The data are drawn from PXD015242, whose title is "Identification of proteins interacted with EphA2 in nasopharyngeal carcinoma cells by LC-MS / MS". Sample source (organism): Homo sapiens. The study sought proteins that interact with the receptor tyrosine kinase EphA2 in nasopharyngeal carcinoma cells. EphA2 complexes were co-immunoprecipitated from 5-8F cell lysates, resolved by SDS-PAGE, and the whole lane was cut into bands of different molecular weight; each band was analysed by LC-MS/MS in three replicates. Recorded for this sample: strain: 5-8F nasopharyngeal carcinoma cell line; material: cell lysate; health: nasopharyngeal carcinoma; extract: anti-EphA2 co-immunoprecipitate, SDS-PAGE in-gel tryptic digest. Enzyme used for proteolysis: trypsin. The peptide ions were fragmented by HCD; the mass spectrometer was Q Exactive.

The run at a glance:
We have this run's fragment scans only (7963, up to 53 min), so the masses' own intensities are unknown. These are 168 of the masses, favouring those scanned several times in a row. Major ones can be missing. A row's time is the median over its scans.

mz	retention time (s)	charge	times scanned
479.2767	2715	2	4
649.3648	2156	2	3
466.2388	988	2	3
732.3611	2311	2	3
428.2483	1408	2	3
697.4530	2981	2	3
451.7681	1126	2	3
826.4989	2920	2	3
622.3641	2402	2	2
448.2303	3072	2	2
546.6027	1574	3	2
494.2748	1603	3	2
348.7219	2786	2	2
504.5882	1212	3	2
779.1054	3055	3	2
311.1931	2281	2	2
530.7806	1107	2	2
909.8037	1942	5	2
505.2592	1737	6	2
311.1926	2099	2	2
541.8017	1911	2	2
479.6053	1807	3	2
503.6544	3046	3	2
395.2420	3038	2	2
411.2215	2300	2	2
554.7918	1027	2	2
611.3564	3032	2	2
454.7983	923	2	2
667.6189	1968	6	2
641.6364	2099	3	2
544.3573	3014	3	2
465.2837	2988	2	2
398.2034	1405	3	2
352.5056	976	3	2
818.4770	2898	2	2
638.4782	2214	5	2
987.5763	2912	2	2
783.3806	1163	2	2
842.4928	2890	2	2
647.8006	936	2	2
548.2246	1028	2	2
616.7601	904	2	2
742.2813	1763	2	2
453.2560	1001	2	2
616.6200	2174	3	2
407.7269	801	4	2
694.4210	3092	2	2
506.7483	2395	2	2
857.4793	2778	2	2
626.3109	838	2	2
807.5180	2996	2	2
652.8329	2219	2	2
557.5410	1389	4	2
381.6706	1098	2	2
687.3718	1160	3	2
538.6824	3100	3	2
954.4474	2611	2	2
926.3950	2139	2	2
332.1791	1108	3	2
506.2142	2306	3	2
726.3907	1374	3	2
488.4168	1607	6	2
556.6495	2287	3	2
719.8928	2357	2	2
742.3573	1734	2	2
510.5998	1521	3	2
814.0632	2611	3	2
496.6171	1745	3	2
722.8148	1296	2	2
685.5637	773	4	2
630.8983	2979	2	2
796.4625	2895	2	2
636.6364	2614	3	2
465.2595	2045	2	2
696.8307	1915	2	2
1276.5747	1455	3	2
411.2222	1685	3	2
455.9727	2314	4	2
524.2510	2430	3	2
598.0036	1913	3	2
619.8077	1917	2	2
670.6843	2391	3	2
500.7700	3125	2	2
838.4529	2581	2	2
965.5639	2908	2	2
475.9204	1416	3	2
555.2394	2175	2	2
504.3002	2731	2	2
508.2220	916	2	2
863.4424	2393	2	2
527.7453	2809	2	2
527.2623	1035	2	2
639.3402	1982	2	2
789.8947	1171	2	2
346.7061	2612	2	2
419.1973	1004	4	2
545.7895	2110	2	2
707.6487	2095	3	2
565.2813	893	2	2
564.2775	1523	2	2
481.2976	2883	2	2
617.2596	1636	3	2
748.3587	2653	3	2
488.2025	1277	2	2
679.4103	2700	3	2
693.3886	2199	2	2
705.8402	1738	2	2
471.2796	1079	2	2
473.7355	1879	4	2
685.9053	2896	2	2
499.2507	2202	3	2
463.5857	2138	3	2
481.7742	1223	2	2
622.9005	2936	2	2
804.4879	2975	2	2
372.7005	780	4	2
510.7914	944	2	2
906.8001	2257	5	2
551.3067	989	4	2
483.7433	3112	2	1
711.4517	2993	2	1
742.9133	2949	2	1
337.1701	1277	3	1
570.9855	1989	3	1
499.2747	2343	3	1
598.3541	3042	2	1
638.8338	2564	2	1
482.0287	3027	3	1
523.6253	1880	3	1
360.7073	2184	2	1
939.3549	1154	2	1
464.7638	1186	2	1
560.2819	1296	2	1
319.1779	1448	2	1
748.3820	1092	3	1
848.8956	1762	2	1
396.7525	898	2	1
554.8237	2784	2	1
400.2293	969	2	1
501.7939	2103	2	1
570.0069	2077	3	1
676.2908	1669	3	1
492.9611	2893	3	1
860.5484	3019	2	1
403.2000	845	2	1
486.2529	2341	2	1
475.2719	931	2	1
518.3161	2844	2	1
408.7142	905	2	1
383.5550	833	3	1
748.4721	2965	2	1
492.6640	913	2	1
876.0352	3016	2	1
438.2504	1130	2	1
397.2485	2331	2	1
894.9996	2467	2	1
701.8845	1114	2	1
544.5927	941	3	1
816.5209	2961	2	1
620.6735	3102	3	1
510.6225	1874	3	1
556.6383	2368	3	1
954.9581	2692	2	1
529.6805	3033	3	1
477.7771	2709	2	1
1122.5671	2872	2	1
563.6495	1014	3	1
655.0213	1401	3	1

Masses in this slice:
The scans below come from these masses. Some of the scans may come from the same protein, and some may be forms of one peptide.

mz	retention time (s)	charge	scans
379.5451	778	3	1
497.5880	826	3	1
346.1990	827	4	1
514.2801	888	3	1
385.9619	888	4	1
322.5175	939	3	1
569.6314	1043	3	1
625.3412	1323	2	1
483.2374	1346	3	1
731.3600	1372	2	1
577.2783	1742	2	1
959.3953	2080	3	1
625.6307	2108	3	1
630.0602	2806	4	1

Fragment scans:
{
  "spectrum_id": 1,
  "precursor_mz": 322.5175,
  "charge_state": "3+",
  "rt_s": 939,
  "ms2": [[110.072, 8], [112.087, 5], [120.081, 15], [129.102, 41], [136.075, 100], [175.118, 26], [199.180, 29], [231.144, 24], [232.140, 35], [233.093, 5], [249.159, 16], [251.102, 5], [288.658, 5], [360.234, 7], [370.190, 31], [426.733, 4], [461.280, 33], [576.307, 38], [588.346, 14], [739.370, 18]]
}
Labelled peaks: 175.118 -> y1, 232.140 -> y2, 360.234 -> y3, 461.280 -> y4, 231.144 -> y4^2, 576.307 -> y5, 288.658 -> y5^2, 739.370 -> y6, 370.190 -> y6^2, 426.733 -> y7^2, 199.180 -> a2, 112.087 -> immonium R-NH3, 136.075 -> immonium Y
Peptide candidates:
* LIYDTKGR: 99%

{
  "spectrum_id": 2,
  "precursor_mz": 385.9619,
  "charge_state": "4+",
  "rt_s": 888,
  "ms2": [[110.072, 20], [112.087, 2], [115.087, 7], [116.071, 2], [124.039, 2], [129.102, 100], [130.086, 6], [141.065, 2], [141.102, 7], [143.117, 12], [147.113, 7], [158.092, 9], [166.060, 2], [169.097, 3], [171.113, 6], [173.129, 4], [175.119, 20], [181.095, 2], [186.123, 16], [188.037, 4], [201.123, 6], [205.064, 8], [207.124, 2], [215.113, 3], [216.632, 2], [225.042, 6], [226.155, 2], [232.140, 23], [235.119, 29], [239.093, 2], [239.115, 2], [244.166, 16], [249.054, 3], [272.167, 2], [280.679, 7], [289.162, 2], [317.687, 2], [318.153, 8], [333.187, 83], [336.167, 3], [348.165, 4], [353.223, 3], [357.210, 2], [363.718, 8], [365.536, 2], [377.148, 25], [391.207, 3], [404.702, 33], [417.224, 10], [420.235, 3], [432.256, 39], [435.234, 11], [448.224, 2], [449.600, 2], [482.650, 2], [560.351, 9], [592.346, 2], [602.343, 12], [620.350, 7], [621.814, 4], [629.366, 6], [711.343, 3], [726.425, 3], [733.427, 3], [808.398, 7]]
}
Labelled peaks: 175.119 -> y1, 232.140 -> y2, 333.187 -> y3, 432.256 -> y4, 216.632 -> y4^2, 560.351 -> y5, 280.679 -> y5^2, 711.343 -> y6, 808.398 -> y7, 404.702 -> y7^2, 621.814 -> y11^2, 171.113 -> b2, 317.687 -> b6^2, 733.427 -> b7, 158.092 -> y1-NH3, 215.113 -> y2-NH3, 272.167 -> y5-NH3^2, 141.102 -> b3-H2O^2, 143.117 -> a2, 173.129 -> int TV-CO, 186.123 -> int GK, 201.123 -> int TV, 207.124 -> int PH-CO, 226.155 -> int KP, 235.119 -> int PH, 239.115 -> int HT, 249.054 -> int PC(triox), 318.153 -> int PHT-H2O, 336.167 -> int PHT, 377.148 -> int PC(triox)K, 420.235 -> int GKPH, 435.234 -> int PHTV, 110.072 -> immonium H, 112.087 -> immonium R-NH3
Peptide candidates:
* IGKPHTVPC(triox)KVTGR: 90%

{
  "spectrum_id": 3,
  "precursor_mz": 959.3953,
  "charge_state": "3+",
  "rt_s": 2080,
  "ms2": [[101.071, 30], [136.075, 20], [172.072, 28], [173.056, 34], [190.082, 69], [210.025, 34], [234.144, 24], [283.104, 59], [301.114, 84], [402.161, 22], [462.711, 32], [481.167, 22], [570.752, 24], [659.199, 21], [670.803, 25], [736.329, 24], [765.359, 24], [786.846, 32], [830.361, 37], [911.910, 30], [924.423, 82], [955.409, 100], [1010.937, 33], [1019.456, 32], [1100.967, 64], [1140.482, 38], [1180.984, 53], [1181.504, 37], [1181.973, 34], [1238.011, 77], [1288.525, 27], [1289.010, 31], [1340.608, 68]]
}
Labelled peaks: 234.144 -> y2, 924.423 -> y8, 462.711 -> y8^2, 1140.482 -> y10, 570.752 -> y10^2, 1340.608 -> y12, 670.803 -> y12^2, 736.329 -> y13^2, 786.846 -> y14^2, 830.361 -> y15^2, 911.910 -> y16^2, 955.409 -> y17^2, 1019.456 -> y18^2, 1100.967 -> y19^2, 1180.984 -> y20^2, 1238.011 -> y21^2, 1288.525 -> y22^2, 173.056 -> b2, 301.114 -> b3, 402.161 -> b4, 1010.937 -> y18-NH3^2, 283.104 -> b3-H2O, 659.199 -> b6-NH3, 101.071 -> immonium Q, 136.075 -> immonium Y
Peptide candidates:
* N(deam)GQTNC(cam)YQSYSTMSITDC(cam)RETGSSK: 98%

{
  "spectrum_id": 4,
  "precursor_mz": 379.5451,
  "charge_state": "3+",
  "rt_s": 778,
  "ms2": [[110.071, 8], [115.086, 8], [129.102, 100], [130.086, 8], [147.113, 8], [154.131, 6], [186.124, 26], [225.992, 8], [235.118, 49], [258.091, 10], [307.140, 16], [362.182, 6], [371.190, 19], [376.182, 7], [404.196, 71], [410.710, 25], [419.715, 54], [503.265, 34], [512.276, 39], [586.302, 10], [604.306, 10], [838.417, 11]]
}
Compared with scan 2, the neutral mass is about 404.21 Da lighter. Moved by the same mass, divided by the ion's charge: that scan's y6 to 307.140 (y2 here), y7 to 404.196 (y3 here), y11^2 to 419.715 (y7^2 here).
Labelled peaks: 147.113 -> y1, 307.140 -> y2, 404.196 -> y3, 503.265 -> y4, 604.306 -> y5, 371.190 -> y6^2, 838.417 -> y7, 419.715 -> y7^2, 512.276 -> y9^2, 129.102 -> y1-H2O, 130.086 -> y1-NH3, 586.302 -> y5-H2O, 362.182 -> y6-H2O^2, 410.710 -> y7-H2O^2, 186.124 -> int GK, 235.118 -> int PH, 258.091 -> int PC(cam), 110.071 -> immonium H
Peptide candidates:
* IGKPHTVPC(cam)K: 99%

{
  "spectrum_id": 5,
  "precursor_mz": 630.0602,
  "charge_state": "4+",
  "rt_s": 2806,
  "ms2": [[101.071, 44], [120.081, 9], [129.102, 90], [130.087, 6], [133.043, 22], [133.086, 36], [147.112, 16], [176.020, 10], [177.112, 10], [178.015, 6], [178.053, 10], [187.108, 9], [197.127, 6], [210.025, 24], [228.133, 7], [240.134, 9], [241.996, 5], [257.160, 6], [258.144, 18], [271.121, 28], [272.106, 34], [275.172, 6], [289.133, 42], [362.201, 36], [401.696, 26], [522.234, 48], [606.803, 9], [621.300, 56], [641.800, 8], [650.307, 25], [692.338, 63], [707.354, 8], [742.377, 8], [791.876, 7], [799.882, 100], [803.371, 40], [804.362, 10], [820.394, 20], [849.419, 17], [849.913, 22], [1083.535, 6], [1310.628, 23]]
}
Labelled peaks: 147.112 -> y1, 275.172 -> y2, 362.201 -> y3, 522.234 -> y4, 621.300 -> y5, 692.338 -> y6, 820.394 -> y7, 289.133 -> b2, 1083.535 -> b9, 606.803 -> b10^2, 650.307 -> b11^2, 742.377 -> b13^2, 799.882 -> b14^2, 849.419 -> b15^2, 129.102 -> y1-H2O, 130.087 -> y1-NH3, 257.160 -> y2-H2O, 258.144 -> y2-NH3, 803.371 -> y7-NH3, 401.696 -> y7-H2O^2, 271.121 -> b2-H2O, 272.106 -> b2-NH3, 641.800 -> b11-NH3^2, 133.043 -> a1, 197.127 -> int PV, 228.133 -> int VQ, 101.071 -> immonium Q, 120.081 -> immonium F, 849.913 -> b15^2 13C
Peptide candidates:
* C(cam)KPVNTFVHESLADVQAVC(cam)SQK: 99%

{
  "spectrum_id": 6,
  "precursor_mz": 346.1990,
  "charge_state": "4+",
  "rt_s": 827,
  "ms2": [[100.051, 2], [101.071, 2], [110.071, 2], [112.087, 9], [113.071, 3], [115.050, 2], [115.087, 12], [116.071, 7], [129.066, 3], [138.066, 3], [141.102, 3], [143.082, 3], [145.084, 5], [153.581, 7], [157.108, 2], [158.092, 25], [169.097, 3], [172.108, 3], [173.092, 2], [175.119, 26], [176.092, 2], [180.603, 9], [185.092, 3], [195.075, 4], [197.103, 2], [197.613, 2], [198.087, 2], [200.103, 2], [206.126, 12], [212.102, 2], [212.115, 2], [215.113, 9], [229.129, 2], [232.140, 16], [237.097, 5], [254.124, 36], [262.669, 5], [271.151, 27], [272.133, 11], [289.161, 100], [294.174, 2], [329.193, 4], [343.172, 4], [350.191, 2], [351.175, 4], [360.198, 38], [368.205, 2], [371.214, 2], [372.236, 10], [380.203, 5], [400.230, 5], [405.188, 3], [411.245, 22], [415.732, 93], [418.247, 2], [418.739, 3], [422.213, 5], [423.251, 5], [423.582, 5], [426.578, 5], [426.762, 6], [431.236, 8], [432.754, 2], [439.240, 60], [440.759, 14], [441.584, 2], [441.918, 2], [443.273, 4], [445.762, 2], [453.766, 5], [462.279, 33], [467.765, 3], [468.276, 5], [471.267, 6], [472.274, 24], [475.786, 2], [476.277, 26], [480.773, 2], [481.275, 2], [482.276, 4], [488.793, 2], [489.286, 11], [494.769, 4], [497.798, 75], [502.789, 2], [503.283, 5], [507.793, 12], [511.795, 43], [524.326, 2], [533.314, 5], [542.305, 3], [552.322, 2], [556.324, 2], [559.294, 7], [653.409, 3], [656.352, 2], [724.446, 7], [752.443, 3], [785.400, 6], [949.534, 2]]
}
Labelled peaks: 175.119 -> y1, 232.140 -> y2, 289.161 -> y3, 145.084 -> y3^2, 271.151 -> b2, 368.205 -> b3, 439.240 -> b4, 552.322 -> b5, 157.108 -> y1-H2O, 158.092 -> y1-NH3, 215.113 -> y2-NH3, 272.133 -> y3-NH3, 254.124 -> b2-NH3, 350.191 -> b3-H2O, 351.175 -> b3-NH3, 176.092 -> b3-NH3^2, 422.213 -> b4-NH3, 480.773 -> b10-H2O^2, 411.245 -> a4, 524.326 -> a5, 200.103 -> int GAA, 112.087 -> immonium R-NH3, 481.275 -> b10-H2O^2 13C
Peptide candidates:
* NRPAIARGAAGGGGR via the M+1 peak: 90%

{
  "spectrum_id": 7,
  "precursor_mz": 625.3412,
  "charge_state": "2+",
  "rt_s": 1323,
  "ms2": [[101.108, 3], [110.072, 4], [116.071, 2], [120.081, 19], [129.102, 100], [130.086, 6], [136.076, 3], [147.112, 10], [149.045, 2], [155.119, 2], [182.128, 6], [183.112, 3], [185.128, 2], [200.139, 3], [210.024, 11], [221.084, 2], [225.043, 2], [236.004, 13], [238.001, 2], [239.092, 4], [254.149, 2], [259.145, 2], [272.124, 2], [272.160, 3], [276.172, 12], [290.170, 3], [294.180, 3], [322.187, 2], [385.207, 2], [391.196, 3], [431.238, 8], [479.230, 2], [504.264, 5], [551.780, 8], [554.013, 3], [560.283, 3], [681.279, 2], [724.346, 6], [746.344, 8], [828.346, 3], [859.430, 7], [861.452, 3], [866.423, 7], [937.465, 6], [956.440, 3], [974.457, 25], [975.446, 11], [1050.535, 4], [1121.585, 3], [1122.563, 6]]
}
Labelled peaks: 147.112 -> y1, 290.170 -> y2, 504.264 -> y4, 724.346 -> y6, 866.423 -> y8, 937.465 -> y9, 1050.535 -> y10, 1121.585 -> y11, 200.139 -> b2, 861.452 -> b9, 129.102 -> y1-H2O, 130.086 -> y1-NH3, 272.160 -> y2-H2O, 182.128 -> b2-H2O, 183.112 -> b2-NH3, 101.108 -> a1, 136.076 -> immonium Y
Peptide candidates:
* KALAAAGYDVE(me)K: 90%

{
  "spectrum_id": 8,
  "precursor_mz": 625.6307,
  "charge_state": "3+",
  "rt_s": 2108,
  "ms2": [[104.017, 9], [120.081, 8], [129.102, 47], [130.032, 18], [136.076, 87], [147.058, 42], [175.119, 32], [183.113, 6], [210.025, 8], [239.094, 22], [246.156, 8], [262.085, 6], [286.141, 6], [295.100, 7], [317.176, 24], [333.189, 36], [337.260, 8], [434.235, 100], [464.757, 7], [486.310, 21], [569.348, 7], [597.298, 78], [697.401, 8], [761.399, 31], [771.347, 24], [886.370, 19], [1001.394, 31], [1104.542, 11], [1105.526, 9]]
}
Labelled peaks: 175.119 -> y1, 246.156 -> y2, 333.189 -> y3, 434.235 -> y4, 597.298 -> y5, 771.347 -> y6, 886.370 -> y7, 1001.394 -> y8, 486.310 -> b4, 317.176 -> b5^2, 761.399 -> b7, 1104.542 -> b10, 337.260 -> b3-H2O, 569.348 -> b5-CH4SO, 697.401 -> b7-CH4SO, 286.141 -> int GID, 136.076 -> immonium Y
Peptide candidates:
* KLLMM(ox)AGIDDC(pam)YTSAR: 85%
* anything else: 15%

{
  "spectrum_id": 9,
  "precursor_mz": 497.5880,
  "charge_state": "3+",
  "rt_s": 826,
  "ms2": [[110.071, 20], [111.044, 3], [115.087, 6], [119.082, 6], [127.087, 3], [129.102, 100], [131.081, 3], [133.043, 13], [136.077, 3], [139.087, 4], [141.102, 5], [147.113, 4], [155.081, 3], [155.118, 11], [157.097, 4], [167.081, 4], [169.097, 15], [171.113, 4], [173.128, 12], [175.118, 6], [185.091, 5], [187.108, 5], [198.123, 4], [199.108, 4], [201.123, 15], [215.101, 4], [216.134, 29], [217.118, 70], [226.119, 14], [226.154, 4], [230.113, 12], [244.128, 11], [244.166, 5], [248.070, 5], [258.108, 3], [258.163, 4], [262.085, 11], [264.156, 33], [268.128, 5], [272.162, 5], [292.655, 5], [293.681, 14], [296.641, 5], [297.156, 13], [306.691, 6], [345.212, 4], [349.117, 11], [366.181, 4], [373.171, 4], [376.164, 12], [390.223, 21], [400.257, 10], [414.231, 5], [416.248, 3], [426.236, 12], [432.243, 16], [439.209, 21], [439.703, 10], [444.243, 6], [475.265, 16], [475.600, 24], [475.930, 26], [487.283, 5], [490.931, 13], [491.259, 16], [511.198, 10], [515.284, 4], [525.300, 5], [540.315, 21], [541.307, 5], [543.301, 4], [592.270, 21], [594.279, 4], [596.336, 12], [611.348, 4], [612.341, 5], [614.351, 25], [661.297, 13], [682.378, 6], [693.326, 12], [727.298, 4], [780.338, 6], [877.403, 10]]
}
Labelled peaks: 217.118 -> y2, 345.212 -> y3, 432.243 -> y4, 592.270 -> y5, 296.641 -> y5^2, 693.326 -> y6, 877.403 -> y8, 439.209 -> y8^2, 215.101 -> b2, 444.243 -> b4, 272.162 -> b5^2, 614.351 -> b6, 199.108 -> y2-H2O, 414.231 -> y4-H2O, 426.236 -> b4-H2O, 525.300 -> b5-H2O, 596.336 -> b6-H2O, 187.108 -> a2, 416.248 -> a4, 349.117 -> int STC(cam), 376.164 -> int C(cam)SK, 400.257 -> int KTVA, 661.297 -> int PSTC(cam)SK, 133.043 -> immonium C(cam)
Peptide candidates:
* VDKTVAPSTC(cam)SKPT: 99%

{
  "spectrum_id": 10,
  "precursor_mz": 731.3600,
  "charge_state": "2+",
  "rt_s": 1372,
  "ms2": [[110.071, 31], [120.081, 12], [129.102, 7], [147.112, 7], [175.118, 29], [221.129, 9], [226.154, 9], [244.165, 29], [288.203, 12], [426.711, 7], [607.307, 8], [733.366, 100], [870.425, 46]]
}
Labelled peaks: 175.118 -> y1, 733.366 -> y6, 870.425 -> y7, 607.307 -> y10^2, 426.711 -> y7-H2O^2, 221.129 -> a2, 110.071 -> immonium H, 120.081 -> immonium F
Peptide candidates:
* FTTEIHPSC(pam)VTR: 35%
* anything else: 65%

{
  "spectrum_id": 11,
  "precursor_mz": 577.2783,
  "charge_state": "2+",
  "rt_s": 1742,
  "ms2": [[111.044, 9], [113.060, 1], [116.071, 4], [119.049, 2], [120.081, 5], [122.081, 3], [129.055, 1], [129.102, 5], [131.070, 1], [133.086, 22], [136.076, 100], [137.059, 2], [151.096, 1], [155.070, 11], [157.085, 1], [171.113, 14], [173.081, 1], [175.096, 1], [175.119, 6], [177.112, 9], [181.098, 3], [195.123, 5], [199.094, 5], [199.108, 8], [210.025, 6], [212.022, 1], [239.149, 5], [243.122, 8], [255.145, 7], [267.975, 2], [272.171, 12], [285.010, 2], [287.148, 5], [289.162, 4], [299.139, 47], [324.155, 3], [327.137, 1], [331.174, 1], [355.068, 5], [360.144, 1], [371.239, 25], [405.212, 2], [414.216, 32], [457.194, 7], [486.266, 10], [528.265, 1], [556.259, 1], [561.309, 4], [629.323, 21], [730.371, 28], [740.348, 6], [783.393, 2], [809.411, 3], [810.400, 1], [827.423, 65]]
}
Labelled peaks: 175.119 -> y1, 272.171 -> y2, 371.239 -> y3, 486.266 -> y4, 629.323 -> y5, 730.371 -> y6, 827.423 -> y7, 414.216 -> y7^2, 327.137 -> b2, 255.145 -> y2-NH3, 809.411 -> y7-H2O, 810.400 -> y7-NH3, 405.212 -> y7-H2O^2, 299.139 -> a2, 171.113 -> int PT-CO, 181.098 -> int PT-H2O, 199.108 -> int PT, 457.194 -> int PTE(me)D, 556.259 -> int PTE(me)DV, 136.076 -> immonium Y
Peptide candidates:
* YYPTE(me)DVPR: 90%

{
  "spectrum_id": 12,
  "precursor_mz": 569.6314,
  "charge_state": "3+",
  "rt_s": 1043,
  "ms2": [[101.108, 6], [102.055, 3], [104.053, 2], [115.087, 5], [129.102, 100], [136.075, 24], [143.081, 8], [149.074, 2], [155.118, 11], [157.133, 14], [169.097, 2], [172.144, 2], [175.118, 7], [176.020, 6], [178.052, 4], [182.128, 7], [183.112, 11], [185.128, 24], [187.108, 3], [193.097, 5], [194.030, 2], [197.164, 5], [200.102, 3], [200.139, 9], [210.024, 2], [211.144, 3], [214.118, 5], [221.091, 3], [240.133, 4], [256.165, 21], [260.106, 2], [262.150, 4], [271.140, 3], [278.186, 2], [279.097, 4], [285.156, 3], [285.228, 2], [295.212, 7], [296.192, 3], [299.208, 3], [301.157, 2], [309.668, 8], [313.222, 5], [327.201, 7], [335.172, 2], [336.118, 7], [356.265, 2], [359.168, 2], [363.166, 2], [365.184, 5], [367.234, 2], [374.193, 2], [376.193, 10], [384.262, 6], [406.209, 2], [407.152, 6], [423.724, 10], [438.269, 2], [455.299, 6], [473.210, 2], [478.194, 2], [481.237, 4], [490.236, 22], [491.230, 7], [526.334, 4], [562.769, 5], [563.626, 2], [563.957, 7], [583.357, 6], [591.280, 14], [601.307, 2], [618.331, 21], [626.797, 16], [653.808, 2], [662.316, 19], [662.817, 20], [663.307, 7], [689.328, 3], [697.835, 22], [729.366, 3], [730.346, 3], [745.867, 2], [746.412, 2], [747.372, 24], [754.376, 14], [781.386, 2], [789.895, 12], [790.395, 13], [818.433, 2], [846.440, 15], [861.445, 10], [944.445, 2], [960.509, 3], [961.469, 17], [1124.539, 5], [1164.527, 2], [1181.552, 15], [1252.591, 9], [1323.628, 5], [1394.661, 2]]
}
Compared with scan 7, this peptide measures about 457.20 Da heavier. Shared peaks include that scan's b2 and b9. Moved by the same mass: scan 7's y2 to 747.372 (y6 here), y4 to 961.469 (y8 here), y6 to 1181.552 (y10 here), y8 to 1323.628 (y12 here), y9 to 1394.661 (y13 here).
Labelled peaks: 175.118 -> y1, 262.150 -> y2, 376.193 -> y3, 490.236 -> y4, 618.331 -> y5, 309.668 -> y5^2, 747.372 -> y6, 374.193 -> y6^2, 846.440 -> y7, 423.724 -> y7^2, 961.469 -> y8, 481.237 -> y8^2, 1124.539 -> y9, 562.769 -> y9^2, 1181.552 -> y10, 591.280 -> y10^2, 1252.591 -> y11, 626.797 -> y11^2, 1323.628 -> y12, 662.316 -> y12^2, 1394.661 -> y13, 697.835 -> y13^2, 754.376 -> y14^2, 789.895 -> y15^2, 200.139 -> b2, 313.222 -> b3, 384.262 -> b4, 455.299 -> b5, 526.334 -> b6, 583.357 -> b7, 746.412 -> b8, 861.445 -> b9, 960.509 -> b10, 359.168 -> y3-NH3, 473.210 -> y4-NH3, 601.307 -> y5-NH3, 301.157 -> y5-NH3^2, 729.366 -> y6-H2O, 730.346 -> y6-NH3, 365.184 -> y6-H2O^2, 944.445 -> y8-NH3, 1164.527 -> y10-NH3, 653.808 -> y12-NH3^2, 689.328 -> y13-NH3^2, 745.867 -> y14-NH3^2, 781.386 -> y15-NH3^2, 182.128 -> b2-H2O, 183.112 -> b2-NH3, 295.212 -> b3-H2O, 296.192 -> b3-NH3, 367.234 -> b4-NH3, 438.269 -> b5-NH3, 101.108 -> a1, 172.144 -> a2, 285.228 -> a3, 356.265 -> a4, 563.626 -> p-H2O^3, 563.957 -> p-NH3^3, 115.087 -> int AA-CO, 143.081 -> int AA, 157.133 -> int AL-CO, 185.128 -> int AL, 193.097 -> int GY-CO, 200.102 -> int AAG, 214.118 -> int AAA, 221.091 -> int GY, 256.165 -> int ALA, 271.140 -> int AAAG, 279.097 -> int YD, 327.201 -> int ALAA, 336.118 -> int GYD, 363.166 -> int AAGY, 407.152 -> int AGYD, 102.055 -> immonium E, 136.075 -> immonium Y, 662.817 -> y12^2 13C, 790.395 -> y15^2 13C
Peptide candidates:
* KALAAAGYDVEKNNSR: 99%

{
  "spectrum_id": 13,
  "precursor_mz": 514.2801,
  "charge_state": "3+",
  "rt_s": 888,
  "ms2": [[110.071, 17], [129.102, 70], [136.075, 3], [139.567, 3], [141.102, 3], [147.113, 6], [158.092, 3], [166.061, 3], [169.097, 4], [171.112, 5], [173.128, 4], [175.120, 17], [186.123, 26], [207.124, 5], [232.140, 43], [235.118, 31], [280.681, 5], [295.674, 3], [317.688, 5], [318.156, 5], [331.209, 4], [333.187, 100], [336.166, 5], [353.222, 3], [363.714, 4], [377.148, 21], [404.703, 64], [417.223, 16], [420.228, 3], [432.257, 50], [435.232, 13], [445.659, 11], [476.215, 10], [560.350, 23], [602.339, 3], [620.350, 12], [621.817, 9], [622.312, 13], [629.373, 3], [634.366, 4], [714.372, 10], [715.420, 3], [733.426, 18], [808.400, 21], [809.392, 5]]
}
Same neutral mass as scan 2, at another charge and at about the same time. The peaks in common include scan 2's y2, y3, y4, y5, y5^2, y7, y7^2 and y11^2.
Labelled peaks: 175.120 -> y1, 232.140 -> y2, 333.187 -> y3, 432.257 -> y4, 560.350 -> y5, 280.681 -> y5^2, 808.400 -> y7, 404.703 -> y7^2, 621.817 -> y11^2, 714.372 -> y13^2, 171.112 -> b2, 634.366 -> b6, 317.688 -> b6^2, 733.426 -> b7, 158.092 -> y1-NH3, 141.102 -> b3-H2O^2, 715.420 -> b7-H2O, 186.123 -> int GK, 207.124 -> int PH-CO, 235.118 -> int PH, 318.156 -> int PHT-H2O, 336.166 -> int PHT, 377.148 -> int PC(triox)K, 435.232 -> int PHTV, 476.215 -> int VPC(triox)K, 110.071 -> immonium H
Peptide candidates:
* IGKPHTVPC(triox)KVTGR: 90%

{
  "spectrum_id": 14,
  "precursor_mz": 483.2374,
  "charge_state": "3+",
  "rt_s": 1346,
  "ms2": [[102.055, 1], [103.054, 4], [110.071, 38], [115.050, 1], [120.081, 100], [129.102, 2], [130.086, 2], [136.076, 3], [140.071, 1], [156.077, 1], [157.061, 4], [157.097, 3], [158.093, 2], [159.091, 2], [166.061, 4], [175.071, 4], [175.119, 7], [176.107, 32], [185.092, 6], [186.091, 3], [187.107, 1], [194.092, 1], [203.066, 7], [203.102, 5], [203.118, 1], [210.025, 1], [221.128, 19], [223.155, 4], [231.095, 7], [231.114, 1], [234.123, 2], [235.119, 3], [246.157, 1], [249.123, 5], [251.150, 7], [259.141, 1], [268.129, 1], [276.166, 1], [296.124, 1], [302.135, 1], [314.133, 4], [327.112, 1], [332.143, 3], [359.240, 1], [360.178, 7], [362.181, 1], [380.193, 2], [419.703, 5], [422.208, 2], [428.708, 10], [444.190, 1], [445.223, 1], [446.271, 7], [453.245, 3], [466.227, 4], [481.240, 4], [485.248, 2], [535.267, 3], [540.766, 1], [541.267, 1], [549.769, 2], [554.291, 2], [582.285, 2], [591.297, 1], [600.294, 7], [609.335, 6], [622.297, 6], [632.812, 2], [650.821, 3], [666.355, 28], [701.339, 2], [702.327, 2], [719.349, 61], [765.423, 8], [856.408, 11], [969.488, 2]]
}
Labelled peaks: 175.119 -> y1, 276.166 -> y2, 535.267 -> y4, 622.297 -> y5, 719.349 -> y6, 360.178 -> y6^2, 856.408 -> y7, 428.708 -> y7^2, 969.488 -> y8, 485.248 -> y8^2, 549.769 -> y9^2, 600.294 -> y10^2, 650.821 -> y11^2, 249.123 -> b2, 158.093 -> y1-NH3, 259.141 -> y2-NH3, 701.339 -> y6-H2O, 702.327 -> y6-NH3, 419.703 -> y7-H2O^2, 540.766 -> y9-H2O^2, 231.114 -> b2-H2O, 221.128 -> a2, 157.097 -> int PS-CO, 185.092 -> int PS, 203.102 -> int TT, 223.155 -> int IH-CO, 231.095 -> int TE, 235.119 -> int HP, 251.150 -> int IH, 314.133 -> int TTE-H2O, 332.143 -> int TTE, 362.181 -> int EIH-H2O, 380.193 -> int EIH, 444.190 -> int PSC(cam)V, 481.240 -> int TEIH, 102.055 -> immonium E, 110.071 -> immonium H, 120.081 -> immonium F, 541.267 -> y9-H2O^2 13C
Peptide candidates:
* FTTEIHPSC(cam)VTR: 99%

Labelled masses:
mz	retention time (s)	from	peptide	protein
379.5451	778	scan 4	IGKPHTVPC(cam)K	RPS2
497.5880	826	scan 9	VDKTVAPSTC(cam)SKPT	-
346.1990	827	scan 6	NRPAIARGAAGGGGR via the M+1 peak	ALYREF
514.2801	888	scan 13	IGKPHTVPC(triox)KVTGR	RPS2
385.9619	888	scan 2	IGKPHTVPC(triox)KVTGR	RPS2
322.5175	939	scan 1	LIYDTKGR	RPS4X
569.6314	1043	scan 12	KALAAAGYDVEKNNSR	H1-4 (or a close relative)
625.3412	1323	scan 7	KALAAAGYDVE(me)K	H1-4 (or a close relative)
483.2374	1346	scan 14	FTTEIHPSC(cam)VTR	EPHA2
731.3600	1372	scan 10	FTTEIHPSC(pam)VTR (only a guess)	EPHA2, if the peptide is right
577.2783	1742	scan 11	YYPTE(me)DVPR	RPL6
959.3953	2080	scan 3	N(deam)GQTNC(cam)YQSYSTMSITDC(cam)RETGSSK	RNASE1 of Bos taurus, a contaminant
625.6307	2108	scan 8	KLLMM(ox)AGIDDC(pam)YTSAR	RPS2
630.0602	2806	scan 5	C(cam)KPVNTFVHESLADVQAVC(cam)SQK	RNASE1 of Bos taurus, a contaminant

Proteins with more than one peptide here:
- Scans 2, 4, 8 and 13: 3 peptides of Small ribosomal subunit protein uS5 (RPS2, P15880). These scans cover residues 174-187 and 212-227 of its 293 residues.
- Scans 3 and 5: 2 peptides of Ribonuclease pancreatic (RNASE1, P61823, Bos taurus), a common contaminant. These scans cover residues 66-87 and 93-117 of its 150 residues.
- Scans 7 and 12: 2 peptides of Histone H1.4 (H1-4, P10412). These scans cover residues 64-79 of its 219 residues. Each could also come from a close relative.